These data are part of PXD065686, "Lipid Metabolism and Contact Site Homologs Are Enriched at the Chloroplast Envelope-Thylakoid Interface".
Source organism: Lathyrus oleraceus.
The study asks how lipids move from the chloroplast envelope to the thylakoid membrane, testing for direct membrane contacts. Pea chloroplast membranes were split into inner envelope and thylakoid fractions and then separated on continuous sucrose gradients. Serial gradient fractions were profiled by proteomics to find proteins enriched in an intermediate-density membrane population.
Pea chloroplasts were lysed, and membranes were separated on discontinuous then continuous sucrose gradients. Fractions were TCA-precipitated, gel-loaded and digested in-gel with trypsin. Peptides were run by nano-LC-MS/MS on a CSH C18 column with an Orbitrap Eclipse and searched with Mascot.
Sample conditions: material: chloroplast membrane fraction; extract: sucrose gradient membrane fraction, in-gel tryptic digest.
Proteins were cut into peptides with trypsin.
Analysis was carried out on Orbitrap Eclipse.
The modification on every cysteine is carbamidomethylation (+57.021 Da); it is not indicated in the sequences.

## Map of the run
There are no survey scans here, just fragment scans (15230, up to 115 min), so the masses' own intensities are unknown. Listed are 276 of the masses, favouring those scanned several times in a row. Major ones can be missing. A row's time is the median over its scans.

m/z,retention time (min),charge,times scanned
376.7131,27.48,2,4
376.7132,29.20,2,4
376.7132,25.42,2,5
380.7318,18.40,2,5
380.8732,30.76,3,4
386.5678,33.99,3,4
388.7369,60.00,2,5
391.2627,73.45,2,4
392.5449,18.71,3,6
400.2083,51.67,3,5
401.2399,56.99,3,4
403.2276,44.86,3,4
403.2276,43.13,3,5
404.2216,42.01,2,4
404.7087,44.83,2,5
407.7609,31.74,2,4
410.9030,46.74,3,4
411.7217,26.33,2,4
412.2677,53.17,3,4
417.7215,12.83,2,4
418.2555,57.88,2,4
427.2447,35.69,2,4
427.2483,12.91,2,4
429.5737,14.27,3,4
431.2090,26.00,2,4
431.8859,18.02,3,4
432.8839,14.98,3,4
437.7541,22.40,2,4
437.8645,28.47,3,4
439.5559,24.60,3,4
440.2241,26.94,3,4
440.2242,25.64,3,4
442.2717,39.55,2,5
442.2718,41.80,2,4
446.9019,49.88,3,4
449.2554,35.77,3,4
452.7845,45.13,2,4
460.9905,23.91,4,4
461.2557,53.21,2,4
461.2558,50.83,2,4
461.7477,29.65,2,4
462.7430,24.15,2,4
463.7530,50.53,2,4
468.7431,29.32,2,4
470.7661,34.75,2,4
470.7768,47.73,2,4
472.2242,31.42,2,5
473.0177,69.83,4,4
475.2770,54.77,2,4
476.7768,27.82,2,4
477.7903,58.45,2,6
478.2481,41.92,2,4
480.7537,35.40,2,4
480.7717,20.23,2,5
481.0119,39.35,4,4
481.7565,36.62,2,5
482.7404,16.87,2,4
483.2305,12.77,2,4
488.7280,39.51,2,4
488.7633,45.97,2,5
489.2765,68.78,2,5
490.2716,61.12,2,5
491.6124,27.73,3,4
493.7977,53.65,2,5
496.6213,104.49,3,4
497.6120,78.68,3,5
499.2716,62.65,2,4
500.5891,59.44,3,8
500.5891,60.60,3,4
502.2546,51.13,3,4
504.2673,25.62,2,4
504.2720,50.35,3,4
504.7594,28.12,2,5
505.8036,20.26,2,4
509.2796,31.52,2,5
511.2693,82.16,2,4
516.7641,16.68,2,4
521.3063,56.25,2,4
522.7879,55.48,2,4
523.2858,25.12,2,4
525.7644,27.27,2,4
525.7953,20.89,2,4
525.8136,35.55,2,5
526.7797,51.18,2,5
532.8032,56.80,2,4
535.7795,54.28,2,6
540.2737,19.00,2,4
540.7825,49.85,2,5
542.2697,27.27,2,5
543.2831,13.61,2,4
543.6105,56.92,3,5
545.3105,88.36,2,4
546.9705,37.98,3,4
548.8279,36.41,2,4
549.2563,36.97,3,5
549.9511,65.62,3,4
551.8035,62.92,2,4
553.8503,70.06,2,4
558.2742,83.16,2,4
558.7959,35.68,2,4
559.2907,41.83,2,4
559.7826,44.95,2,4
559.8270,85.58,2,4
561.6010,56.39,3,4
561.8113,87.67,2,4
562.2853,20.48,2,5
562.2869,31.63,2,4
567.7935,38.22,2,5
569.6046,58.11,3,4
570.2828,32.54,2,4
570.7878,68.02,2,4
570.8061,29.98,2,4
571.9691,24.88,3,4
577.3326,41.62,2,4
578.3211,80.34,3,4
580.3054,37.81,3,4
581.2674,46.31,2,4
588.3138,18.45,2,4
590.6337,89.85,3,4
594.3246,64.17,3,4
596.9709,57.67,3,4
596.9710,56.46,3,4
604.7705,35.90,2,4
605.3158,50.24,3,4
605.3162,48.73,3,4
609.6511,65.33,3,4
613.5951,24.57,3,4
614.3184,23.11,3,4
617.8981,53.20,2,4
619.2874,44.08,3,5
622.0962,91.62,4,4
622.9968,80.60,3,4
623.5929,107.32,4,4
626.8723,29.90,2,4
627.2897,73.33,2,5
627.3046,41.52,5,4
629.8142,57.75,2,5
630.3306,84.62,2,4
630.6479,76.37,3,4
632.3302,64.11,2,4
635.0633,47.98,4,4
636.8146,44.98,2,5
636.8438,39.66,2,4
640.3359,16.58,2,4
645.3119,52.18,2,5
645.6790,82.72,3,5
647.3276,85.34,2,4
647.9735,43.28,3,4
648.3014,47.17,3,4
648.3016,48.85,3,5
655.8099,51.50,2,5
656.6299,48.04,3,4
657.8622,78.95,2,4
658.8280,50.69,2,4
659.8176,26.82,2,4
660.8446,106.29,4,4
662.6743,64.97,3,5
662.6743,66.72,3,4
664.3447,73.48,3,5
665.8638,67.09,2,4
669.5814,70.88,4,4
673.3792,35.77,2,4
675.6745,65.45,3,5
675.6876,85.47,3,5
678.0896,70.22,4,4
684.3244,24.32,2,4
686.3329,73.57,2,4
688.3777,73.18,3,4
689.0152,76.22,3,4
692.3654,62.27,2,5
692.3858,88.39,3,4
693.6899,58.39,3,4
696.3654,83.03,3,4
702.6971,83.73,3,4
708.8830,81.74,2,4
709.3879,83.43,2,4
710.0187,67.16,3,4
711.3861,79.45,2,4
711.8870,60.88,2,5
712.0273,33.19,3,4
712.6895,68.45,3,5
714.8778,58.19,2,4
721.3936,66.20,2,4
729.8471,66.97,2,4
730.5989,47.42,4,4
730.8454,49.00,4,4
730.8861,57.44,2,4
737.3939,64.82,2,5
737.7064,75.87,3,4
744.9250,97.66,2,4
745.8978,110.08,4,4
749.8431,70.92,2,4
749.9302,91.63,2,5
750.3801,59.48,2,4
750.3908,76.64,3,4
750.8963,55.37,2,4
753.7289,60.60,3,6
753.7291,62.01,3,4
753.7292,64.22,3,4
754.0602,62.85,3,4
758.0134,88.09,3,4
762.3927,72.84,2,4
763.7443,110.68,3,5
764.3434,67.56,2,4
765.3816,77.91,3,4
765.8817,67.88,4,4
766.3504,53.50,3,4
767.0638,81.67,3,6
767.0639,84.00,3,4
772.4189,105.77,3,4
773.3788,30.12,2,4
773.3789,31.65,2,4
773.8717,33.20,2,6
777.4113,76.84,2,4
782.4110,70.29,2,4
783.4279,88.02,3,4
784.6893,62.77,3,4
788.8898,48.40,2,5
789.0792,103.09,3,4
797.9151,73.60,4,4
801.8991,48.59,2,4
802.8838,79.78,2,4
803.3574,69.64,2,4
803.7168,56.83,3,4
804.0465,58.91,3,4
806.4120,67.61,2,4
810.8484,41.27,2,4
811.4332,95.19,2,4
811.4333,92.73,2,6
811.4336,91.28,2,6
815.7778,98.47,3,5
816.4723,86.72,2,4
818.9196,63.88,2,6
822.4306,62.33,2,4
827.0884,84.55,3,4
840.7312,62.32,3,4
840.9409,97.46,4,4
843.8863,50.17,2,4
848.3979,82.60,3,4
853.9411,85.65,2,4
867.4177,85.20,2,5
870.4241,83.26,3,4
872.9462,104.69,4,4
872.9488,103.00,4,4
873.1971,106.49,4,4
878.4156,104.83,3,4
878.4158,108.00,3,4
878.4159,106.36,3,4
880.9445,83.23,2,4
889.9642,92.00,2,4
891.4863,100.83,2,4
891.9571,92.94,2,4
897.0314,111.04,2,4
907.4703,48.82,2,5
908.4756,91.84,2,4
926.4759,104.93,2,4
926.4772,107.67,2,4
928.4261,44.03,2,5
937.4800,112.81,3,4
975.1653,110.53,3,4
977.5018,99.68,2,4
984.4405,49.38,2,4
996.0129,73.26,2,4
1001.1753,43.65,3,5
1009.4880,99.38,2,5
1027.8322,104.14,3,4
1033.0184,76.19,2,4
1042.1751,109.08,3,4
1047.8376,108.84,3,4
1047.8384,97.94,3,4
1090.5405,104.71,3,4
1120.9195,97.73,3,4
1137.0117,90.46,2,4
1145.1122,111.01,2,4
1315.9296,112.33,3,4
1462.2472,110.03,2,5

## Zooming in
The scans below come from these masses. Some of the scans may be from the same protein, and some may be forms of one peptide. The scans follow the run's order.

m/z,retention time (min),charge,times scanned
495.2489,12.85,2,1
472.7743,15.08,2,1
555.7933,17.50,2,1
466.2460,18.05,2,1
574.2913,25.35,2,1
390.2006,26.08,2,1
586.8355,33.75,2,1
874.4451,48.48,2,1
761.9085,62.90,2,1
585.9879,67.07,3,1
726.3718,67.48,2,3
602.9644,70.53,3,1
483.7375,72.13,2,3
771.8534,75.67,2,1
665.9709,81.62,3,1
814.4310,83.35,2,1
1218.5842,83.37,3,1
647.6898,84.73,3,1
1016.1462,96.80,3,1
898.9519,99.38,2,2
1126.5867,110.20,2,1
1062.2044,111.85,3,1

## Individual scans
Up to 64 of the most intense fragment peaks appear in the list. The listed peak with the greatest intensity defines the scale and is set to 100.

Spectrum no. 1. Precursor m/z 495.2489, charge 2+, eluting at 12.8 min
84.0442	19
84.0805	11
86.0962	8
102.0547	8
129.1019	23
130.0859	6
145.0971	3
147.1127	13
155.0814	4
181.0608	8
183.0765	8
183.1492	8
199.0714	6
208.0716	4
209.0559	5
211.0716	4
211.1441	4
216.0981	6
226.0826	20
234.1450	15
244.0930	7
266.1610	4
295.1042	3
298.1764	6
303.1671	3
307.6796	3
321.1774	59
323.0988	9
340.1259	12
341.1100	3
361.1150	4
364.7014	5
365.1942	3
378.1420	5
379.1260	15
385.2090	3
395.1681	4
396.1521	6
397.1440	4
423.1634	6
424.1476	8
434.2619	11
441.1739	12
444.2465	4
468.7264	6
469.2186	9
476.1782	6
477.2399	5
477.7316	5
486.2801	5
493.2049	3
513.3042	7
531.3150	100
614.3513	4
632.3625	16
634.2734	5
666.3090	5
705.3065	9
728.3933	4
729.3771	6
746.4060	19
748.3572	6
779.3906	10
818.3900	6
Putative peptide: ENNTPISSK, firm
Protein: Uncharacterized protein (KIW84_014266, A0A9D5BMM8)
Annotation:
147.1127: y_1
234.1450: y_2
321.1774: y_3
434.2619: y_4
531.3150: y_5
266.1610: y_5++
632.3625: y_6
746.4060: y_7
244.0930: b_2
129.1019: y_1-H2O
130.0859: y_1-NH3
303.1671: y_3-H2O
513.3042: y_5-H2O
614.3513: y_6-H2O
307.6796: y_6-H2O++
728.3933: y_7-H2O
729.3771: y_7-NH3
364.7014: y_7-H2O++
365.1942: y_7-NH3++
226.0826: b_2-H2O
340.1259: b_3-H2O
341.1100: b_3-NH3
441.1739: b_4-H2O
102.0547: a_1
216.0981: a_2
183.1492: int(PI-CO)
211.1441: int(PI)
298.1764: int(PIS)
385.2090: int(PISS)
84.0442: Imm-E-H2O
84.0805: Imm-K-NH3
86.0962: Imm-L/I

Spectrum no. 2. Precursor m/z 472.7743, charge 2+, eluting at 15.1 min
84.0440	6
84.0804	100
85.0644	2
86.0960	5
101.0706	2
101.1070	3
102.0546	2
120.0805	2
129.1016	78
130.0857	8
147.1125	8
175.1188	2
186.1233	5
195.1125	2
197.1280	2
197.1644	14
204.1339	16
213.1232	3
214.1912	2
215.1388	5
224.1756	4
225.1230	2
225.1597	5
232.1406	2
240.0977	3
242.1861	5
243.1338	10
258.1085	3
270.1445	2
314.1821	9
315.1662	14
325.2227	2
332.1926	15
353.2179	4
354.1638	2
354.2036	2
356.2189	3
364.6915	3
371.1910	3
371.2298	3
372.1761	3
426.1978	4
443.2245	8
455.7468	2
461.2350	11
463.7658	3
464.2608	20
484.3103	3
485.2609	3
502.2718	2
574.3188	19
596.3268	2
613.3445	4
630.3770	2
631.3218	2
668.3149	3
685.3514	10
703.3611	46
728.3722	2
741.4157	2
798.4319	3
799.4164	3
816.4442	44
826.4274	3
Putative peptide: KLELEQGK, firm
Protein: DNA-binding protein PD2 (O04697)
Annotation:
147.1125: y_1
204.1339: y_2
332.1926: y_3
461.2350: y_4
574.3188: y_5
703.3611: y_6
816.4442: y_7
242.1861: b_2
371.2298: b_3
484.3103: b_4
741.4157: b_6
798.4319: b_7
129.1016: y_1-H2O
130.0857: y_1-NH3
186.1233: y_2-H2O
314.1821: y_3-H2O
315.1662: y_3-NH3
443.2245: y_4-H2O
685.3514: y_6-H2O
799.4164: y_7-NH3
224.1756: b_2-H2O
225.1597: b_2-NH3
353.2179: b_3-H2O
354.2036: b_3-NH3
596.3268: b_5-NH3
101.1070: a_1
214.1912: a_2
463.7658: prec-H2O++
464.2608: prec-NH3++
215.1388: int(LE-CO)
225.1230: int(LE-H2O)
240.0977: int(EQ-H2O)
243.1338: int(LE)
258.1085: int(EQ)
354.1638: int(ELE-H2O)
356.2189: int(LEL)
371.1910: int(LEQ)
372.1761: int(ELE)
485.2609: int(LELE)
84.0440: Imm-E-H2O
84.0804: Imm-K-NH3
86.0960: Imm-L/I
101.0706: Imm-Q
102.0546: Imm-E

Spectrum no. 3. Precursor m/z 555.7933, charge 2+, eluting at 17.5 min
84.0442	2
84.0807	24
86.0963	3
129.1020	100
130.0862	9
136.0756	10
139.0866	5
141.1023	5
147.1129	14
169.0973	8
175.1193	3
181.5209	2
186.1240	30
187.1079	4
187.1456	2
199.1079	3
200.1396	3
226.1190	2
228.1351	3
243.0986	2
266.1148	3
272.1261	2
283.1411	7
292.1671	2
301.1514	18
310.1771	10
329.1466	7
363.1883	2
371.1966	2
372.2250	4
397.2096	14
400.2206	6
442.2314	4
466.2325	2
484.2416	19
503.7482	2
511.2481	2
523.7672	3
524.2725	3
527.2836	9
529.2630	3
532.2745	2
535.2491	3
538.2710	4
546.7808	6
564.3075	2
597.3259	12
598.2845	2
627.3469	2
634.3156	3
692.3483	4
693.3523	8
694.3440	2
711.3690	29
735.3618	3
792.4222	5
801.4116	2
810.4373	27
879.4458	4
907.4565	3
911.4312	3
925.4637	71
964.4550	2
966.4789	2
Putative peptide: GKDVNLSSYK, firm
Protein: Glutathione peroxidase (KIW84_032241, A0A9D5B1M3)
Annotation:
147.1129: y_1
310.1771: y_2
397.2096: y_3
484.2416: y_4
597.3259: y_5
711.3690: y_6
810.4373: y_7
925.4637: y_8
527.2836: y_9++
186.1240: b_2
301.1514: b_3
400.2206: b_4
627.3469: b_6
801.4116: b_8
129.1020: y_1-H2O
130.0862: y_1-NH3
292.1671: y_2-H2O
466.2325: y_4-H2O
693.3523: y_6-H2O
694.3440: y_6-NH3
792.4222: y_7-H2O
907.4565: y_8-H2O
169.0973: b_2-NH3
283.1411: b_3-H2O
372.2250: a_4
200.1396: int(NL-CO)
228.1351: int(NL)
329.1466: int(DVN)
442.2314: int(DVNL)
84.0807: Imm-K-NH3
86.0963: Imm-L/I
136.0756: Imm-Y

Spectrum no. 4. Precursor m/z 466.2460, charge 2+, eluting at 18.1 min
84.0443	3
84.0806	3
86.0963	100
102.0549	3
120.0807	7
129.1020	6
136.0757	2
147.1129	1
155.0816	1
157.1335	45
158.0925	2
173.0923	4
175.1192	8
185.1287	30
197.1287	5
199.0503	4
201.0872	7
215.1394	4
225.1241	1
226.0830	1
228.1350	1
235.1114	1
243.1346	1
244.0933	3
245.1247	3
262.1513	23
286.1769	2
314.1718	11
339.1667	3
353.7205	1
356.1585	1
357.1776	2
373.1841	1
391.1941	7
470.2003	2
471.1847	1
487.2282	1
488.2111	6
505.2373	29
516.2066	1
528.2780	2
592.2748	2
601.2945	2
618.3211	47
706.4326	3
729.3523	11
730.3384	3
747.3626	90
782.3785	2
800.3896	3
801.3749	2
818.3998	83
Putative peptide: IAELNESR, firm
Protein: Uncharacterized protein (KIW84_014266, A0A9D5BMM8)
Annotation:
175.1192: y_1
262.1513: y_2
391.1941: y_3
505.2373: y_4
618.3211: y_5
747.3626: y_6
818.3998: y_7
185.1287: b_2
314.1718: b_3
158.0925: y_1-NH3
245.1247: y_2-NH3
373.1841: y_3-H2O
487.2282: y_4-H2O
488.2111: y_4-NH3
601.2945: y_5-NH3
729.3523: y_6-H2O
730.3384: y_6-NH3
800.3896: y_7-H2O
801.3749: y_7-NH3
157.1335: a_2
286.1769: a_3
173.0923: int(AE-CO)
201.0872: int(AE)
215.1394: int(EL-CO)
225.1241: int(EL-H2O)
226.0830: int(NE-H2O)
228.1350: int(LN)
243.1346: int(EL)
244.0933: int(NE)
339.1667: int(ELN-H2O)
357.1776: int(ELN)
84.0443: Imm-E-H2O
86.0963: Imm-L/I
102.0549: Imm-E

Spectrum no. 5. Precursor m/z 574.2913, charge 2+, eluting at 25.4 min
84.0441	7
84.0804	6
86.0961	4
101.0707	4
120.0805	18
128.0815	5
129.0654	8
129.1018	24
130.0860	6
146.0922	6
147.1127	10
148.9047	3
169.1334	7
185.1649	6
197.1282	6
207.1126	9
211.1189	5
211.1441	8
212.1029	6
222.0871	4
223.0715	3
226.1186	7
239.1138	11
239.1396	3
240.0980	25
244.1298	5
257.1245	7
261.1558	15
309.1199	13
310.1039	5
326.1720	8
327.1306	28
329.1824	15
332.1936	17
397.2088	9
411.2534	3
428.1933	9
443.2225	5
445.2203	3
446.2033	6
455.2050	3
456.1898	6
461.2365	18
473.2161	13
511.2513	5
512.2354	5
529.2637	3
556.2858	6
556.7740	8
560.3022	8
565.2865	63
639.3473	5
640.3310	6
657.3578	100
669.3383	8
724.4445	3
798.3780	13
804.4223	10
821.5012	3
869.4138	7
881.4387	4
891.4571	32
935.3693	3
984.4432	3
Putative peptide: QQSFPVEANK, firm
Protein: Anion transporter 4 (KIW84_021909, A0A9D4Y936)
Annotation:
147.1127: y_1
261.1558: y_2
332.1936: y_3
461.2365: y_4
560.3022: y_5
657.3578: y_6
329.1824: y_6++
804.4223: y_7
891.4571: y_8
257.1245: b_2
129.1018: y_1-H2O
130.0860: y_1-NH3
244.1298: y_2-NH3
443.2225: y_4-H2O
639.3473: y_6-H2O
640.3310: y_6-NH3
239.1138: b_2-H2O
240.0980: b_2-NH3
327.1306: b_3-NH3
473.2161: b_4-H2O
669.3383: b_6-H2O
798.3780: b_7-H2O
869.4138: b_8-H2O
984.4432: b_9-NH3
101.0707: a_1
565.2865: prec-H2O++
169.1334: int(PV-CO)
197.1282: int(PV)
326.1720: int(PVE)
397.2088: int(PVEA)
511.2513: int(PVEAN)
84.0441: Imm-E-H2O
84.0804: Imm-K-NH3
120.0805: Imm-F

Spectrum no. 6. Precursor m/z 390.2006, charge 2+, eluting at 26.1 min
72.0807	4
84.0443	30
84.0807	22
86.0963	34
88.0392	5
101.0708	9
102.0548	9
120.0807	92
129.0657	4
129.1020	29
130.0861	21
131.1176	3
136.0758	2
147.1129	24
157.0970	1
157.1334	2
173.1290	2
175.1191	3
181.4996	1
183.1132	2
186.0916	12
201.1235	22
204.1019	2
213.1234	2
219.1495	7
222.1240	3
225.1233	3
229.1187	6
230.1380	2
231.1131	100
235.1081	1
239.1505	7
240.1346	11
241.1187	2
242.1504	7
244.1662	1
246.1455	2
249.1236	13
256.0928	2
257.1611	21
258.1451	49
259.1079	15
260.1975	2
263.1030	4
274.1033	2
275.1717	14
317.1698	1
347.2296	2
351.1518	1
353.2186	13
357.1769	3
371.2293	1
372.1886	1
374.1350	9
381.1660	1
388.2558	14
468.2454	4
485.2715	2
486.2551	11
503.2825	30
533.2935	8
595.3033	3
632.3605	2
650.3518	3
Putative peptide: not identified

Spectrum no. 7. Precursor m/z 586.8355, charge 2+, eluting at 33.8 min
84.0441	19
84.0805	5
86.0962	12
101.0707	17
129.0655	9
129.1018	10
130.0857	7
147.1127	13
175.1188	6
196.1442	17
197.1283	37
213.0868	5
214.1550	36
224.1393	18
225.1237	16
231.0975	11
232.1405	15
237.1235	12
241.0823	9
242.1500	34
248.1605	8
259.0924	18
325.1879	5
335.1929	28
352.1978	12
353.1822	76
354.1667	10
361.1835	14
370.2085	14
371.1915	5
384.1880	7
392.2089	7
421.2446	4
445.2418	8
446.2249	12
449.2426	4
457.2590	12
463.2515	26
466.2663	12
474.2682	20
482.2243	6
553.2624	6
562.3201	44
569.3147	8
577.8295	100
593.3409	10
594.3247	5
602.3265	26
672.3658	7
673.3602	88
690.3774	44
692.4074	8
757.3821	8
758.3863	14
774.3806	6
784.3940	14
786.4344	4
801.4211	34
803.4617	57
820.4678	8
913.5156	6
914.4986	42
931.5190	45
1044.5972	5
Putative peptide: QLQLQVQSTK, firm
Protein: Mitochondrial adenine nucleotide transporter BTL3 (KIW84_054018, A0A9D4WUH5)
Annotation:
147.1127: y_1
248.1605: y_2
335.1929: y_3
463.2515: y_4
562.3201: y_5
690.3774: y_6
803.4617: y_7
931.5190: y_8
466.2663: y_8++
1044.5972: y_9
242.1500: b_2
370.2085: b_3
129.1018: y_1-H2O
130.0857: y_1-NH3
445.2418: y_4-H2O
446.2249: y_4-NH3
672.3658: y_6-H2O
786.4344: y_7-NH3
913.5156: y_8-H2O
914.4986: y_8-NH3
457.2590: y_8-H2O++
224.1393: b_2-H2O
225.1237: b_2-NH3
352.1978: b_3-H2O
353.1822: b_3-NH3
593.3409: b_5-H2O
594.3247: b_5-NH3
692.4074: b_6-H2O
820.4678: b_7-H2O
101.0707: a_1
214.1550: a_2
577.8295: prec-H2O++
84.0441: Imm-Q-NH3
84.0805: Imm-K-NH3
86.0962: Imm-L/I

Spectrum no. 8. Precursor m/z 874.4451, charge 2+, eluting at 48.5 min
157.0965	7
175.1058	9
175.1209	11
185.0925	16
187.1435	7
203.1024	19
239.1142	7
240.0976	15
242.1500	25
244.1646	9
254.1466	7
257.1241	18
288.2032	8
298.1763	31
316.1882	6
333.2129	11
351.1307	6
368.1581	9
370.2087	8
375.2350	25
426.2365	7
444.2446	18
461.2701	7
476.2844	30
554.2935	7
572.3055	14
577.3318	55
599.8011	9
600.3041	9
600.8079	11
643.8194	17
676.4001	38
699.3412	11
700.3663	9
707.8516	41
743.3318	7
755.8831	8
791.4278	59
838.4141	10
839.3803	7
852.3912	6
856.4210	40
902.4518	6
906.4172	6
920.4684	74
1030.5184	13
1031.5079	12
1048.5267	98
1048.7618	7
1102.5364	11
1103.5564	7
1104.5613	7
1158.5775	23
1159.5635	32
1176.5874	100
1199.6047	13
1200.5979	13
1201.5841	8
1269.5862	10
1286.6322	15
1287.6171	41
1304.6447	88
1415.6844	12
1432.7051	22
Putative peptide: TTLQQQQEDVTTSLR, firm
Protein: Uncharacterized protein (KIW84_014266, A0A9D5BMM8)
Annotation:
175.1209: y_1
288.2032: y_2
375.2350: y_3
476.2844: y_4
577.3318: y_5
676.4001: y_6
791.4278: y_7
920.4684: y_8
1048.5267: y_9
1176.5874: y_10
1304.6447: y_11
1432.7051: y_12
203.1024: b_2
316.1882: b_3
444.2446: b_4
572.3055: b_5
700.3663: b_6
902.4518: y_8-H2O
1030.5184: y_9-H2O
1031.5079: y_9-NH3
1158.5775: y_10-H2O
1159.5635: y_10-NH3
1286.6322: y_11-H2O
1287.6171: y_11-NH3
643.8194: y_11-H2O++
1415.6844: y_12-NH3
707.8516: y_12-H2O++
185.0925: b_2-H2O
298.1763: b_3-H2O
426.2365: b_4-H2O
554.2935: b_5-H2O
175.1058: a_2
242.1500: int(LQ)
257.1241: int(QQ)
370.2087: int(LQQ)

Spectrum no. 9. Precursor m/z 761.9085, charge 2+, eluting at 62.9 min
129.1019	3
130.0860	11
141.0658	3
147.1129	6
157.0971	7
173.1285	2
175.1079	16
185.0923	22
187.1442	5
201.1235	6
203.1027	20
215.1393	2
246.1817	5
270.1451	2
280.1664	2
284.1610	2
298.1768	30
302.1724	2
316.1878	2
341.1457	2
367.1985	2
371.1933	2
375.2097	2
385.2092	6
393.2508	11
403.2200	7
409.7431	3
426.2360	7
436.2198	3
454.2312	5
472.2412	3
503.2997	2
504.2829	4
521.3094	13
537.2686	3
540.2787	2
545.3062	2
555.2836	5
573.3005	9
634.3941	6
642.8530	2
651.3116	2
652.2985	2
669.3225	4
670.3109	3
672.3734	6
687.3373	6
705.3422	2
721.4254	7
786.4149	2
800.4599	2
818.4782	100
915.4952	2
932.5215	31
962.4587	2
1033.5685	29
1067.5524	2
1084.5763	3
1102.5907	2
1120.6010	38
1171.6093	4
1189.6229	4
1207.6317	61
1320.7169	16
Putative peptide: TTLSSTNPSLQFVK, firm
Protein: NAD(P)-binding domain-containing protein (KIW84_041239, A0A9D4X7J3)
Annotation:
147.1129: y_1
246.1817: y_2
393.2508: y_3
521.3094: y_4
634.3941: y_5
721.4254: y_6
818.4782: y_7
409.7431: y_7++
932.5215: y_8
1033.5685: y_9
1120.6010: y_10
1207.6317: y_11
1320.7169: y_12
203.1027: b_2
316.1878: b_3
403.2200: b_4
705.3422: b_7
129.1019: y_1-H2O
130.0860: y_1-NH3
503.2997: y_4-H2O
504.2829: y_4-NH3
800.4599: y_7-H2O
915.4952: y_8-NH3
1102.5907: y_10-H2O
1189.6229: y_11-H2O
185.0923: b_2-H2O
298.1768: b_3-H2O
385.2092: b_4-H2O
472.2412: b_5-H2O
687.3373: b_7-H2O
175.1079: a_2
173.1285: int(LS-CO)
187.1442: int(TL-CO)
201.1235: int(LS)
215.1393: int(TL)
284.1610: int(TLS-H2O)
302.1724: int(TLS)
426.2360: int(PSLQ)
573.3005: int(PSLQF)
672.3734: int(PSLQFV)

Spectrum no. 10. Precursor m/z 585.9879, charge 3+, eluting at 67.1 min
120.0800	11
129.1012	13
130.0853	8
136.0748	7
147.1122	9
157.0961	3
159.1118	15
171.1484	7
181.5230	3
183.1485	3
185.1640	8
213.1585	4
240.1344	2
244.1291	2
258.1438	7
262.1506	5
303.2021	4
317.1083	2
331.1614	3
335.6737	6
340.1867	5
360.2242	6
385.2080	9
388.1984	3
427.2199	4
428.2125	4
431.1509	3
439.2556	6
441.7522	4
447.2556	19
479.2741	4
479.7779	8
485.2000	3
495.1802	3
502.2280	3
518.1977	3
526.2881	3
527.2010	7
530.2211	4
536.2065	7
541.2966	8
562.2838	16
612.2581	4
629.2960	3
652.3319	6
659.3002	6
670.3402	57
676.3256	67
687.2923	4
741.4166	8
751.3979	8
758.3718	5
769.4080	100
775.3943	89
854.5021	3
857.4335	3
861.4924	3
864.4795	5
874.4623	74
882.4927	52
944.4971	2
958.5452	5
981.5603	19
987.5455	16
Putative peptide: KDSPLEVIVVNDSGGVK, firm
Protein: Glyceraldehyde-3-phosphate dehydrogenase B, chloroplastic (GAPB, P12859)
Annotation:
147.1122: y_1
303.2021: y_3
360.2242: y_4
447.2556: y_5
562.2838: y_6
676.3256: y_7
775.3943: y_8
388.1984: y_8++
874.4623: y_9
987.5455: y_10
244.1291: b_2
331.1614: b_3
428.2125: b_4
541.2966: b_5
670.3402: b_6
335.6737: b_6++
769.4080: b_7
385.2080: b_7++
882.4927: b_8
441.7522: b_8++
981.5603: b_9
129.1012: y_1-H2O
130.0853: y_1-NH3
659.3002: y_7-NH3
758.3718: y_8-NH3
857.4335: y_9-NH3
262.1506: b_5-H2O++
652.3319: b_6-H2O
751.3979: b_7-H2O
864.4795: b_8-H2O
741.4166: a_7
854.5021: a_8
157.0961: int(GV)
185.1640: int(VI-CO)
213.1585: int(VI)
317.1083: int(NDS)
340.1867: int(PLE)
427.2199: int(SPLE)
439.2556: int(PLEV)

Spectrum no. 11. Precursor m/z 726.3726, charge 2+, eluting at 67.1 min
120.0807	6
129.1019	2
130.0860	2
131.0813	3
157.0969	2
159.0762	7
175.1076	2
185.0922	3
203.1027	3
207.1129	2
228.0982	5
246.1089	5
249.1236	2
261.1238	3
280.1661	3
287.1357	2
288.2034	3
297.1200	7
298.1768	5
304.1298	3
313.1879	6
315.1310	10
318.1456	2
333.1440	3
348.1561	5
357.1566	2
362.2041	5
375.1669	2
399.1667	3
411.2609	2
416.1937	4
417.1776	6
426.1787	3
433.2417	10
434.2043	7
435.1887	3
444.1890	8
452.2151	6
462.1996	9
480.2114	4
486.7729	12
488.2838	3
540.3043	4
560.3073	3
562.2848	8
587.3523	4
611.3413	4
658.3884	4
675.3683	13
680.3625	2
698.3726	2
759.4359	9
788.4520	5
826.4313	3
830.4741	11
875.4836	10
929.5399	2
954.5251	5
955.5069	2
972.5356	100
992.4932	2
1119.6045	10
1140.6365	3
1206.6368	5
Putative peptide: TGSSFPSILEASQK, firm
Protein: Chalcone isomerase domain-containing protein (KIW84_032202, A0A9D4XV48)
Annotation:
362.2041: y_3
433.2417: y_4
562.2848: y_5
675.3683: y_6
788.4520: y_7
875.4836: y_8
972.5356: y_9
486.7729: y_9++
1119.6045: y_10
560.3073: y_10++
1206.6368: y_11
159.0762: b_2
246.1089: b_3
333.1440: b_4
480.2114: b_5
129.1019: y_1-H2O
130.0860: y_1-NH3
954.5251: y_9-H2O
955.5069: y_9-NH3
228.0982: b_3-H2O
315.1310: b_4-H2O
462.1996: b_5-H2O
131.0813: a_2
452.2151: a_5
157.0969: int(PS-CO)
185.0922: int(PS)
280.1661: int(PSI-H2O)
287.1357: int(ASQ)
298.1768: int(PSI)
411.2609: int(PSIL)
540.3043: int(PSILE)
611.3413: int(PSILEA)
120.0807: Imm-F
Another precursor seems to contribute: TTITM[Oxidation]DKNDPNVATAVAELR, charge 3, m/z 726.04; its peaks: b_2 203.1027, y_2 288.2034, y_4 488.2838, y_5 587.3523, y_6 658.3884, y_7 759.4359, y_8 830.4741, y_9 929.5399, y_11 1140.6365

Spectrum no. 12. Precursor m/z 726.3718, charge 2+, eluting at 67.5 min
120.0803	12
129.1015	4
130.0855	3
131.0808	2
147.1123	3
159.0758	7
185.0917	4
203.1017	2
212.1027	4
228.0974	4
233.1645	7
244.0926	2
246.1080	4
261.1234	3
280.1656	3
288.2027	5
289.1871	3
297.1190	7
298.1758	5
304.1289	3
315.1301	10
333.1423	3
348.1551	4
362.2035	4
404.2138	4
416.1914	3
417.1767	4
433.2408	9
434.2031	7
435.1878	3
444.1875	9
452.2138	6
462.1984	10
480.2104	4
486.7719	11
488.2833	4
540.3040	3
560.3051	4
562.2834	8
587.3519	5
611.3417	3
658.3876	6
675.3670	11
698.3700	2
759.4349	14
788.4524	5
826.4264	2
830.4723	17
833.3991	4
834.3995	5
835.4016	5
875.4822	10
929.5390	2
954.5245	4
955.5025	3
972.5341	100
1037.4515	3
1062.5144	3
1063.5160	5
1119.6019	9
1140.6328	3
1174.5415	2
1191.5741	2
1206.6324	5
Same precursor as scan 11 and at about the same time. Shared peaks include that scan's y_6, y_7, y_8, y_9, y_9++, y_10, y_10++ and y_11.
Putative peptide: TGSSFPSILEASQK, firm
Protein: Chalcone isomerase domain-containing protein (KIW84_032202, A0A9D4XV48)
Annotation:
147.1123: y_1
362.2035: y_3
433.2408: y_4
562.2834: y_5
675.3670: y_6
788.4524: y_7
875.4822: y_8
972.5341: y_9
486.7719: y_9++
1119.6019: y_10
560.3051: y_10++
1206.6324: y_11
159.0758: b_2
246.1080: b_3
333.1423: b_4
480.2104: b_5
129.1015: y_1-H2O
130.0855: y_1-NH3
954.5245: y_9-H2O
955.5025: y_9-NH3
228.0974: b_3-H2O
315.1301: b_4-H2O
462.1984: b_5-H2O
131.0808: a_2
452.2138: a_5
185.0917: int(PS)
280.1656: int(PSI-H2O)
298.1758: int(PSI)
540.3040: int(PSILE)
611.3417: int(PSILEA)
120.0803: Imm-F
Another precursor seems to contribute: TTITM[Oxidation]DKNDPNVATAVAELR, charge 3, m/z 726.04; its peaks: b_2 203.1017, y_2 288.2027, y_4 488.2833, y_5 587.3519, y_6 658.3876, y_7 759.4349, y_8 830.4723, y_9 929.5390, y_11 1140.6328

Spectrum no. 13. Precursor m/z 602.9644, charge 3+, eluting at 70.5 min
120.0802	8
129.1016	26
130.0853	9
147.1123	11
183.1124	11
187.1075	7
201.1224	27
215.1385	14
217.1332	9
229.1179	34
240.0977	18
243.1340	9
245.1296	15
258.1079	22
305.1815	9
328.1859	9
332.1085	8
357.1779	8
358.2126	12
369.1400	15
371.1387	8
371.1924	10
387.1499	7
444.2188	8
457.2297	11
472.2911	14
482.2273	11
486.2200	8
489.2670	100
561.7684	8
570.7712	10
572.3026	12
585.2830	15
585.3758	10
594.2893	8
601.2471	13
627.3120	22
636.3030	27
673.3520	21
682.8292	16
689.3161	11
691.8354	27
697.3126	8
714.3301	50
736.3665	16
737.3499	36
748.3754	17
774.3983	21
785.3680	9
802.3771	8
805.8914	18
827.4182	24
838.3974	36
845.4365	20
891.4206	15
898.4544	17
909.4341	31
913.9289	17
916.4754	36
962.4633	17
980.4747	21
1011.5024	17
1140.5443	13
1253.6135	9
Putative peptide: LDVEQELAATTM[Oxidation]PSSAK, firm
Protein: DNA-binding protein PD2 (O04697)
Annotation:
147.1123: y_1
305.1815: y_3
489.2670: y_5
636.3030: y_6
737.3499: y_7
838.3974: y_8
909.4341: y_9
980.4747: y_10
229.1179: b_2
328.1859: b_3
457.2297: b_4
585.2830: b_5
714.3301: b_6
827.4182: b_7
898.4544: b_8
129.1016: y_1-H2O
130.0853: y_1-NH3
572.3026: y_6-CH4SO
673.3520: y_7-CH4SO
774.3983: y_8-CH4SO
845.4365: y_9-CH4SO
891.4206: y_9-H2O
916.4754: y_10-CH4SO
962.4633: y_10-H2O
482.2273: y_10-NH3++
201.1224: a_2
215.1385: int(EL-CO)
240.0977: int(EQ-H2O)
243.1340: int(EL)
258.1079: int(EQ)
357.1779: int(VEQ)
369.1400: int(EQE-H2O)
371.1924: int(QEL)
387.1499: int(EQE)
486.2200: int(VEQE)

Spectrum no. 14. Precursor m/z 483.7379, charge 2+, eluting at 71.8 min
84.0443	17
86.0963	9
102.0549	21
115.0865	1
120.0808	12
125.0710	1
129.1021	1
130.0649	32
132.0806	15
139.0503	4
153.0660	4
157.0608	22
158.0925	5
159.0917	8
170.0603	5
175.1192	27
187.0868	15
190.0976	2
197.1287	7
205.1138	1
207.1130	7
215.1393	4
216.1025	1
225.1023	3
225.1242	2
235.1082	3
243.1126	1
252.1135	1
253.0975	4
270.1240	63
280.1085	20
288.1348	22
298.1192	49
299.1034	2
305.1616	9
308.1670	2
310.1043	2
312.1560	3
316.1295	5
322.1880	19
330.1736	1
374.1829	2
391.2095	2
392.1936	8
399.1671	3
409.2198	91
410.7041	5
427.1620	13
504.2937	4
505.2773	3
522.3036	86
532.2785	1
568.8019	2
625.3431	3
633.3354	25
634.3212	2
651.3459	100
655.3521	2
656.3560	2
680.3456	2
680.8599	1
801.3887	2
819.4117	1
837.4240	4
Putative peptide: EWELSFR, firm
Protein: Photosystem II protein D1 (psbA, P06585)
Annotation:
175.1192: y_1
322.1880: y_2
409.2198: y_3
522.3036: y_4
651.3459: y_5
837.4240: y_6
316.1295: b_2
158.0925: y_1-NH3
305.1616: y_2-NH3
391.2095: y_3-H2O
392.1936: y_3-NH3
504.2937: y_4-H2O
505.2773: y_4-NH3
633.3354: y_5-H2O
634.3212: y_5-NH3
819.4117: y_6-H2O
410.7041: y_6-NH3++
298.1192: b_2-H2O
427.1620: b_3-H2O
102.0549: a_1
288.1348: a_2
207.1130: int(SF-CO)
235.1082: int(SF)
84.0443: Imm-E-H2O
86.0963: Imm-L/I
120.0808: Imm-F
159.0917: Imm-W

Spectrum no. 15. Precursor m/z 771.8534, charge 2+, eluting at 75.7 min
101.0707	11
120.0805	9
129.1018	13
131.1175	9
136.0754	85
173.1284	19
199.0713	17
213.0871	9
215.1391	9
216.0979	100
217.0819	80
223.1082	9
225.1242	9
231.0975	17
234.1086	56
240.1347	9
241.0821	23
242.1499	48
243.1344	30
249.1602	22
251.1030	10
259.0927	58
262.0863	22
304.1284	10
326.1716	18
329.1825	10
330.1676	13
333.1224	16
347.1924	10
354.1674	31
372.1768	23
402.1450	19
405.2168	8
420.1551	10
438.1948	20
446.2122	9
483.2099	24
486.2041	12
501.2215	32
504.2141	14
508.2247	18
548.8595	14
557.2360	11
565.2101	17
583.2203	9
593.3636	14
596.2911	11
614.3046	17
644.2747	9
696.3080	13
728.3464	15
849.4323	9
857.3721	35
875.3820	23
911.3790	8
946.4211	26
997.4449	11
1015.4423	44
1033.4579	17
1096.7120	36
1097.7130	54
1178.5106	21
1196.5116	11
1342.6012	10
Putative peptide: EEIELNM[Oxidation]ASYLQS, firm
Protein: Chalcone isomerase domain-containing protein (KIW84_032202, A0A9D4XV48)
Annotation:
234.1086: y_2
347.1924: y_3
259.0927: b_2
372.1768: b_3
501.2215: b_4
614.3046: b_5
728.3464: b_6
875.3820: b_7
946.4211: b_8
1033.4579: b_9
1196.5116: b_10
216.0979: y_2-H2O
217.0819: y_2-NH3
329.1825: y_3-H2O
330.1676: y_3-NH3
241.0821: b_2-H2O
354.1674: b_3-H2O
483.2099: b_4-H2O
596.2911: b_5-H2O
857.3721: b_7-H2O
1015.4423: b_9-H2O
1178.5106: b_10-H2O
231.0975: a_2
215.1391: int(EI-CO)
223.1082: int(SY-CO)
225.1242: int(EI-H2O)
242.1499: int(LQ)
243.1344: int(EI)
251.1030: int(SY)
262.0863: int(NM[Oxidation])
333.1224: int(NM[Oxidation]A)
405.2168: int(YLQ)
420.1551: int(NM[Oxidation]AS)
504.2141: int(ELNM[Oxidation])
101.0707: Imm-Q
136.0754: Imm-Y

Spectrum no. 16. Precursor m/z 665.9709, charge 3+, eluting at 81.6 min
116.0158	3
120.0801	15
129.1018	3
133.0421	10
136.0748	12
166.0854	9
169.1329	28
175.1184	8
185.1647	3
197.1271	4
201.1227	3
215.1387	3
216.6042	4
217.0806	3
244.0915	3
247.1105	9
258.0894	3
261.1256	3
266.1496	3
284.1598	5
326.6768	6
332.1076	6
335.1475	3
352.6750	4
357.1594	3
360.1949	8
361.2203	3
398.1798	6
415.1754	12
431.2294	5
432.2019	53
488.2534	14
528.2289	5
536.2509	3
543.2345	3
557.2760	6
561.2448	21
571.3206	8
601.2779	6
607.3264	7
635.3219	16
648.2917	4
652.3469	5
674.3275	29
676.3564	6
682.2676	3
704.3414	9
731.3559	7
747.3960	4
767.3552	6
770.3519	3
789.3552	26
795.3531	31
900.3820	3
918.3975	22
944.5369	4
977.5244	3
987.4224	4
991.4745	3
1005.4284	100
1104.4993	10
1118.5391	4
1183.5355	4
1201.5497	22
Putative peptide: VM[Oxidation]LAGFCPVSEDLEPCR, firm
Protein: Allyl alcohol dehydrogenase-like protein (KIW84_025105, A0A9D4YIK9)
Annotation:
175.1184: y_1
335.1475: y_2
432.2019: y_3
216.6042: y_3++
561.2448: y_4
674.3275: y_5
789.3552: y_6
918.3975: y_7
1005.4284: y_8
1104.4993: y_9
1201.5497: y_10
601.2779: y_10++
247.1105: b_2
360.1949: b_3
431.2294: b_4
488.2534: b_5
635.3219: b_6
795.3531: b_7
991.4745: b_9
415.1754: y_3-NH3
543.2345: y_4-H2O
900.3820: y_7-H2O
987.4224: y_8-H2O
1183.5355: y_10-H2O
571.3206: b_6-CH4SO
731.3559: b_7-CH4SO
607.3264: a_6
767.3552: a_7
169.1329: int(PV-CO)
197.1271: int(PV)
217.0806: int(SE)
258.0894: int(CP)
261.1256: int(M[Oxidation]L)
266.1496: int(PVS-H2O)
284.1598: int(PVS)
332.1076: int(SED)
357.1594: int(CPV)
528.2289: int(PVSED)
120.0801: Imm-F
133.0421: Imm-C(cam)

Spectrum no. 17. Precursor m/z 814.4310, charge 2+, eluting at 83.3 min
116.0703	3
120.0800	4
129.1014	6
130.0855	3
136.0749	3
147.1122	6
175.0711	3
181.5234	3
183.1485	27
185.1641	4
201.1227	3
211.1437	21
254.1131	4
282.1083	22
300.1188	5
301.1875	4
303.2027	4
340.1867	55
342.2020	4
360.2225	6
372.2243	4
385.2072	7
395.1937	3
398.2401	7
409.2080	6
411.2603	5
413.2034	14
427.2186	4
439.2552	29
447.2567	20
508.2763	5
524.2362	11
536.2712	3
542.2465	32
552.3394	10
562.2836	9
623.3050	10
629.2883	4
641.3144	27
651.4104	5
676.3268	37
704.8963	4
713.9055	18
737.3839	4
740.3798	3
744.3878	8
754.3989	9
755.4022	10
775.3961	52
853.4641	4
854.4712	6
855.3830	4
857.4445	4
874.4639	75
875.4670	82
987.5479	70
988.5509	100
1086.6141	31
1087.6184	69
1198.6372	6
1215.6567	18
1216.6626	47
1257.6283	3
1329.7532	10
Against scan 10, the neutral mass is about 128.09 Da lighter. The peaks in common include that scan's y_3, y_4, y_5, y_6, y_7, y_8, y_9 and y_10. Moved by the same mass: that scan's b_4 to 300.1188 (b_3 here), b_5 to 413.2034 (b_4 here), b_6 to 542.2465 (b_5 here), b_7 to 641.3144 (b_6 here), b_8 to 754.3989 (b_7 here).
Putative peptide: DSPLEVIVVNDSGGVK, firm
Protein: Glyceraldehyde-3-phosphate dehydrogenase B, chloroplastic (GAPB, P12859)
Annotation:
147.1122: y_1
303.2027: y_3
360.2225: y_4
447.2567: y_5
562.2836: y_6
676.3268: y_7
775.3961: y_8
874.4639: y_9
987.5479: y_10
1086.6141: y_11
1215.6567: y_12
300.1188: b_3
413.2034: b_4
542.2465: b_5
641.3144: b_6
754.3989: b_7
853.4641: b_8
129.1014: y_1-H2O
130.0855: y_1-NH3
857.4445: y_9-NH3
1198.6372: y_12-NH3
282.1083: b_3-H2O
395.1937: b_4-H2O
524.2362: b_5-H2O
623.3050: b_6-H2O
175.0711: a_2
385.2072: a_4
183.1485: int(PL-CO)
211.1437: int(PL)
340.1867: int(PLE)
342.2020: int(LEV)
427.2186: int(SPLE)
439.2552: int(PLEV)
552.3394: int(PLEVI)
651.4104: int(PLEVIV)
875.4670: y_9 M+1

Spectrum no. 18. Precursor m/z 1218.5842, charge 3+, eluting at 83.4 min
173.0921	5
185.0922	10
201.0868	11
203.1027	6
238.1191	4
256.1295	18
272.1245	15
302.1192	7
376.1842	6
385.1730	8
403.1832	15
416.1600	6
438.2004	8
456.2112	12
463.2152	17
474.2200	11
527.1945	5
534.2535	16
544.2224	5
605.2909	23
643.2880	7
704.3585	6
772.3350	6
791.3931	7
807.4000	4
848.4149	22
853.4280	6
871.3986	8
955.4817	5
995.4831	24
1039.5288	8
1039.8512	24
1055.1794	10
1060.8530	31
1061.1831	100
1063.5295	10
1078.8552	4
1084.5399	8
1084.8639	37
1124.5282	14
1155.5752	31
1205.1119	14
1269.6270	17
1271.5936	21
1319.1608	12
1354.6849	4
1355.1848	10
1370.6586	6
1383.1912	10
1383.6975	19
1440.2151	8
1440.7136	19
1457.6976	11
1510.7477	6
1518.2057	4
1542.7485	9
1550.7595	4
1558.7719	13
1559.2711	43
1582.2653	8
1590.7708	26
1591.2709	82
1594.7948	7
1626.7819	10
Putative peptide: TTAEAPGM[Oxidation]NGAVEVPRPTNTSVSVFEFGSVAASNDK, firm
Protein: Allyl alcohol dehydrogenase-like protein (KIW84_025105, A0A9D4YIK9)
Annotation:
376.1842: y_3
463.2152: y_4
534.2535: y_5
605.2909: y_6
704.3585: y_7
791.3931: y_8
848.4149: y_9
995.4831: y_10
1124.5282: y_11
1271.5936: y_12
1370.6586: y_13
1457.6976: y_14
1155.5752: y_22++
1205.1119: y_23++
1269.6270: y_24++
1319.1608: y_25++
1354.6849: y_26++
1383.1912: y_27++
1440.2151: y_28++
1590.7708: y_31++
203.1027: b_2
403.1832: b_4
474.2200: b_5
1626.7819: y_16-NH3
1558.7719: y_31-CH4SO++
1582.2653: y_31-NH3++
185.0922: b_2-H2O
256.1295: b_3-H2O
385.1730: b_4-H2O
456.2112: b_5-H2O
173.0921: int(TA)
201.0868: int(AE)
272.1245: int(AEA)
302.1192: int(PGM[Oxidation])
416.1600: int(PGM[Oxidation]N)
544.2224: int(PGM[Oxidation]NGA)
1355.1848: y_26++ M+1
1383.6975: y_27++ M+1
1440.7136: y_28++ M+1
1559.2711: y_31-CH4SO++ M+1
1591.2709: y_31++ M+1

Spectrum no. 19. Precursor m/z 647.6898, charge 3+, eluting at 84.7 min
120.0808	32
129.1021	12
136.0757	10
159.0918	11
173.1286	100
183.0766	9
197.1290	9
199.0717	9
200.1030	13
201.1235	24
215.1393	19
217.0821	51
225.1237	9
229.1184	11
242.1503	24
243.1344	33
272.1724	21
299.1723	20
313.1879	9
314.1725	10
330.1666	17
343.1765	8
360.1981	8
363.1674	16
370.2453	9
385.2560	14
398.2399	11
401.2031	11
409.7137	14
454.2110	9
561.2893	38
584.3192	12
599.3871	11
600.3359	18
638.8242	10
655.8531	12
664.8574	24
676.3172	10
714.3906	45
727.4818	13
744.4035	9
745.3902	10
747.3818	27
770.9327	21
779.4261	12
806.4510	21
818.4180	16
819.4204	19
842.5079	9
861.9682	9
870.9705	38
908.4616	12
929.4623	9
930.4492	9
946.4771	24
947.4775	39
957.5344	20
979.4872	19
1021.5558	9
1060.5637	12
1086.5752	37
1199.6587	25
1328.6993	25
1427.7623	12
Putative peptide: SIEAIVEIEDDKTIIPR, firm
Protein: Protein TRIGALACTOSYLDIACYLGLYCEROL 2 (KIW84_055277, A0A9D4WXR6)
Annotation:
272.1724: y_2
385.2560: y_3
599.3871: y_5
727.4818: y_6
842.5079: y_7
957.5344: y_8
1086.5752: y_9
1199.6587: y_10
600.3359: y_10++
1328.6993: y_11
664.8574: y_11++
1427.7623: y_12
714.3906: y_12++
770.9327: y_13++
806.4510: y_14++
870.9705: y_15++
201.1235: b_2
330.1666: b_3
401.2031: b_4
655.8531: y_11-H2O++
861.9682: y_15-H2O++
173.1286: a_2
197.1290: int(TI-H2O)
215.1393: int(TI)
225.1237: int(IE-H2O)
229.1184: int(VE)
243.1344: int(IE)
314.1725: int(IEA)
Another precursor seems to contribute: IQGVWYAQLES, charge 2, m/z 647.33; its peaks: b_2 242.1503, b_3 299.1723, b_4 398.2399, b_5 584.3192, b_6 747.3818, b_7 818.4180, b_8 946.4771

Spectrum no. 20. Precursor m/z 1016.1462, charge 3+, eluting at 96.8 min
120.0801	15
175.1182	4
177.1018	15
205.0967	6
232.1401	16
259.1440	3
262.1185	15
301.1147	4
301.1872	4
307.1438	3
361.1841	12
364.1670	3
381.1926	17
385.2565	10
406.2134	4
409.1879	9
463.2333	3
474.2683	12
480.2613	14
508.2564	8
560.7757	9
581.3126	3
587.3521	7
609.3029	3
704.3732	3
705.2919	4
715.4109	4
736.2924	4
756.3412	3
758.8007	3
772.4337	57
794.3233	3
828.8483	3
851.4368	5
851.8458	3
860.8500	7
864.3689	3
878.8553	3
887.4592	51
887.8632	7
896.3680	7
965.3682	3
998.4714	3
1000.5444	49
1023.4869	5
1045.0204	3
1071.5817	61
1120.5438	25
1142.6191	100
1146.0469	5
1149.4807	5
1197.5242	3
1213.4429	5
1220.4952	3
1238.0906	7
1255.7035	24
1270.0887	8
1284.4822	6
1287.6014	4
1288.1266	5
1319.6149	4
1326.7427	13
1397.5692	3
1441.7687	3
Putative peptide: GFGFVTM[Oxidation]SDEKEM[Oxidation]NDAIAALDGQILEGR, firm
Protein: RRM domain-containing protein (KIW84_053485, A0A9D4WST4)
Annotation:
175.1182: y_1
232.1401: y_2
361.1841: y_3
474.2683: y_4
587.3521: y_5
715.4109: y_6
772.4337: y_7
887.4592: y_8
1000.5444: y_9
1071.5817: y_10
1142.6191: y_11
1255.7035: y_12
1326.7427: y_13
1441.7687: y_14
1045.0204: y_19++
1146.0469: y_21++
1270.0887: y_23++
1319.6149: y_24++
205.0967: b_2
262.1185: b_3
409.1879: b_4
508.2564: b_5
609.3029: b_6
756.3412: b_7
860.8500: b_15++
896.3680: b_16++
1238.0906: y_23-CH4SO++
1197.5242: b_11-H2O
794.3233: b_14-H2O++
851.8458: b_15-H2O++
177.1018: a_2
381.1926: a_4
480.2613: a_5
581.3126: a_6
301.1147: int(NDA)
120.0801: Imm-F

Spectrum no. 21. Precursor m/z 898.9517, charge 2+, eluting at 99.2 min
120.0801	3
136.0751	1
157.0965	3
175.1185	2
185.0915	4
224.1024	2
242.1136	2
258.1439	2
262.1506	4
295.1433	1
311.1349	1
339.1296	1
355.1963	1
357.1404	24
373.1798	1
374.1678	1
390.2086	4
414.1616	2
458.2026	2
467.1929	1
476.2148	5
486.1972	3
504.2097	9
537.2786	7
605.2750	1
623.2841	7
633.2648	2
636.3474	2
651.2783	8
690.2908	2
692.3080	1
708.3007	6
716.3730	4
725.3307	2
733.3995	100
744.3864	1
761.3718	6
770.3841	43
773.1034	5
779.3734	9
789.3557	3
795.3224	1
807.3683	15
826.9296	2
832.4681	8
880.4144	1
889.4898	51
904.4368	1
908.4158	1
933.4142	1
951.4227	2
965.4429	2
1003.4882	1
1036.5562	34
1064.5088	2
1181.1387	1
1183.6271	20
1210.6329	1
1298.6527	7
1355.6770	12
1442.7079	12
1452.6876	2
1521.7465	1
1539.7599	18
Putative peptide: SGIPSGDFFGVPVFQSR, firm
Protein: Protein TIC 22-like, chloroplastic (KIW84_071927, A0A9D4VM10)
Annotation:
175.1185: y_1
262.1506: y_2
390.2086: y_3
537.2786: y_4
636.3474: y_5
733.3995: y_6
832.4681: y_7
889.4898: y_8
1036.5562: y_9
1183.6271: y_10
1298.6527: y_11
1355.6770: y_12
1442.7079: y_13
1539.7599: y_14
770.3841: y_14++
826.9296: y_15++
258.1439: b_3
355.1963: b_4
908.4158: b_9
965.4429: b_10
1064.5088: b_11
373.1798: y_3-NH3
716.3730: y_6-NH3
1521.7465: y_14-H2O
761.3718: y_14-H2O++
157.0965: int(GV)
185.0915: int(PS)
224.1024: int(PSG-H2O)
242.1136: int(PSG)
295.1433: int(FF)
357.1404: int(PSGD)
467.1929: int(GDFF)
504.2097: int(PSGDF)
651.2783: int(PSGDFF)
120.0801: Imm-F

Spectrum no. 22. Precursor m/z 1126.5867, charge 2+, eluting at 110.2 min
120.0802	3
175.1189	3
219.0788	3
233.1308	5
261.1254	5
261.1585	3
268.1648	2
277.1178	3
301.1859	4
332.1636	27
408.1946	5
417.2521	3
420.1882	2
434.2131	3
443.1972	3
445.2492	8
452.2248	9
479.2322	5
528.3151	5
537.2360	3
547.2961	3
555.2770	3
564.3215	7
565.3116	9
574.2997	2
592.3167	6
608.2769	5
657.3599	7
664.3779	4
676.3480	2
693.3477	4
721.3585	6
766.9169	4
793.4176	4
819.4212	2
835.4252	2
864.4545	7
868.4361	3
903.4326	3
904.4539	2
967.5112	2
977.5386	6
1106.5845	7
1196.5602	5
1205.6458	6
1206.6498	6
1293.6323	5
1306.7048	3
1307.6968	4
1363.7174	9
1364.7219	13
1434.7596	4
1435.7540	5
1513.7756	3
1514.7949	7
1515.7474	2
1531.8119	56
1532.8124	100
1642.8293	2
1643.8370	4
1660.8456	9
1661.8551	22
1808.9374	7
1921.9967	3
Putative peptide: LAM[Oxidation]LFEPAGTVEIAEVIYNR, firm
Protein: RRM domain-containing protein (KIW84_053485, A0A9D4WST4)
Annotation:
175.1189: y_1
452.2248: y_3
565.3116: y_4
664.3779: y_5
793.4176: y_6
864.4545: y_7
977.5386: y_8
1106.5845: y_9
1205.6458: y_10
1306.7048: y_11
1363.7174: y_12
1434.7596: y_13
1531.8119: y_14
1660.8456: y_15
904.4539: y_16++
332.1636: b_3
445.2492: b_4
592.3167: b_5
721.3585: b_6
434.2131: y_3-H2O
547.2961: y_4-H2O
1514.7949: y_14-NH3
1642.8293: y_15-H2O
1643.8370: y_15-NH3
268.1648: b_3-CH4SO
528.3151: b_5-CH4SO
574.2997: b_5-H2O
657.3599: b_6-CH4SO
417.2521: a_4
564.3215: a_5
219.0788: int(AM[Oxidation])
233.1308: int(M[Oxidation]L-CO)
261.1254: int(M[Oxidation]L)
261.1585: int(LF)
277.1178: int(FE)
408.1946: int(M[Oxidation]LF)
479.2322: int(AM[Oxidation]LF)
537.2360: int(M[Oxidation]LFE)
555.2770: int(PAGTVE)
120.0802: Imm-F
1206.6498: y_10 M+1
1307.6968: y_11 M+1
1364.7219: y_12 M+1
1435.7540: y_13 M+1
1532.8124: y_14 M+1

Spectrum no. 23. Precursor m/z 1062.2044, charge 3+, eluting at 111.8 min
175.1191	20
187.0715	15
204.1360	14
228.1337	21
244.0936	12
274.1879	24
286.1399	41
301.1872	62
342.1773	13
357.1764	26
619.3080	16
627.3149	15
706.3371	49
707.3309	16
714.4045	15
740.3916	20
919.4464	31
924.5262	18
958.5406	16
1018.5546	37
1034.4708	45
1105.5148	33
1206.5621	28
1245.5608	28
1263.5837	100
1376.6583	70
Putative peptide: DAVLNNLALSDVNLQDIIGTADNVSSEEVR, firm
Protein: PsbP C-terminal domain-containing protein (KIW84_055748, A0A9D5AK63)
Annotation:
175.1191: y_1
274.1879: y_2
619.3080: y_5
706.3371: y_6
919.4464: y_8
1034.4708: y_9
1105.5148: y_10
1206.5621: y_11
1263.5837: y_12
1376.6583: y_13
187.0715: b_2
286.1399: b_3
627.3149: b_6
740.3916: b_7
1245.5608: y_12-H2O
228.1337: int(LN)
244.0936: int(QD)
342.1773: int(LNN)
357.1764: int(LQD)

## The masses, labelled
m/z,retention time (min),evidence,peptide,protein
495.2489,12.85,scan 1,ENNTPISSK,Uncharacterized protein (A0A9D5BMM8)
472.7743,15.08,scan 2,KLELEQGK,DNA-binding protein PD2 (O04697)
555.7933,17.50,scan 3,GKDVNLSSYK,Glutathione peroxidase (A0A9D5B1M3)
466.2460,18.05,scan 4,IAELNESR,Uncharacterized protein (A0A9D5BMM8)
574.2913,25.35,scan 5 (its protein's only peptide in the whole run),QQSFPVEANK,Anion transporter 4 (A0A9D4Y936) (rests on one peptide)
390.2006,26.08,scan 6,unknown,-
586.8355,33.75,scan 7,QLQLQVQSTK,Mitochondrial adenine nucleotide transporter BTL3 (A0A9D4WUH5)
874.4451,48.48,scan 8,TTLQQQQEDVTTSLR,Uncharacterized protein (A0A9D5BMM8)
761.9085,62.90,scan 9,TTLSSTNPSLQFVK,NAD(P)-binding domain-containing protein (A0A9D4X7J3)
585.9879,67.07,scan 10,KDSPLEVIVVNDSGGVK,GAPB
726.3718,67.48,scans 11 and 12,TGSSFPSILEASQK,Chalcone isomerase domain-containing protein (A0A9D4XV48)
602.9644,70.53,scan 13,LDVEQELAATTM[Oxidation]PSSAK,DNA-binding protein PD2 (O04697)
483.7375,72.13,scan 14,EWELSFR,psbA
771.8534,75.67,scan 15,EEIELNM[Oxidation]ASYLQS,Chalcone isomerase domain-containing protein (A0A9D4XV48)
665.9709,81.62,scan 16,VM[Oxidation]LAGFCPVSEDLEPCR,Allyl alcohol dehydrogenase-like protein (A0A9D4YIK9)
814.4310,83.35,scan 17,DSPLEVIVVNDSGGVK,GAPB
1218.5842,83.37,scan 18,TTAEAPGM[Oxidation]NGAVEVPRPTNTSVSVFEFGSVAASNDK,Allyl alcohol dehydrogenase-like protein (A0A9D4YIK9)
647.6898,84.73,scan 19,SIEAIVEIEDDKTIIPR,Protein TRIGALACTOSYLDIACYLGLYCEROL 2 (A0A9D4WXR6)
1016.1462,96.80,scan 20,GFGFVTM[Oxidation]SDEKEM[Oxidation]NDAIAALDGQILEGR,RRM domain-containing protein (A0A9D4WST4)
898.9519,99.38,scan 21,SGIPSGDFFGVPVFQSR,"Protein TIC 22-like, chloroplastic (A0A9D4VM10)"
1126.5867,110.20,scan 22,LAM[Oxidation]LFEPAGTVEIAEVIYNR,RRM domain-containing protein (A0A9D4WST4)
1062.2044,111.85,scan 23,DAVLNNLALSDVNLQDIIGTADNVSSEEVR,PsbP C-terminal domain-containing protein (A0A9D5AK63)

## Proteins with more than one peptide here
- Scans 1, 4 and 8: 3 peptides of Uncharacterized protein (KIW84_014266, A0A9D5BMM8). These scans cover residues 47-63 and 118-132 of its 175 residues.
- Scans 2 and 13: 2 peptides of DNA-binding protein PD2 (O04697). These scans cover residues 397-413 and 457-464 of its 632 residues.
- Scans 10 and 17: 2 peptides of Glyceraldehyde-3-phosphate dehydrogenase B, chloroplastic (GAPB, P12859). These scans cover residues 108-124 of its 451 residues.
- Scans 11, 12 and 15: 2 peptides of Chalcone isomerase domain-containing protein (KIW84_032202, A0A9D4XV48). These scans cover residues 86-99 and 269-281 of its 281 residues.
- Scans 16 and 18: 2 peptides of Allyl alcohol dehydrogenase-like protein (KIW84_025105, A0A9D4YIK9). These scans cover residues 32-84 of its 102 residues.
- Scans 20 and 22: 2 peptides of RRM domain-containing protein (KIW84_053485, A0A9D4WST4). These scans cover residues 155-174 and 278-305 of its 321 residues.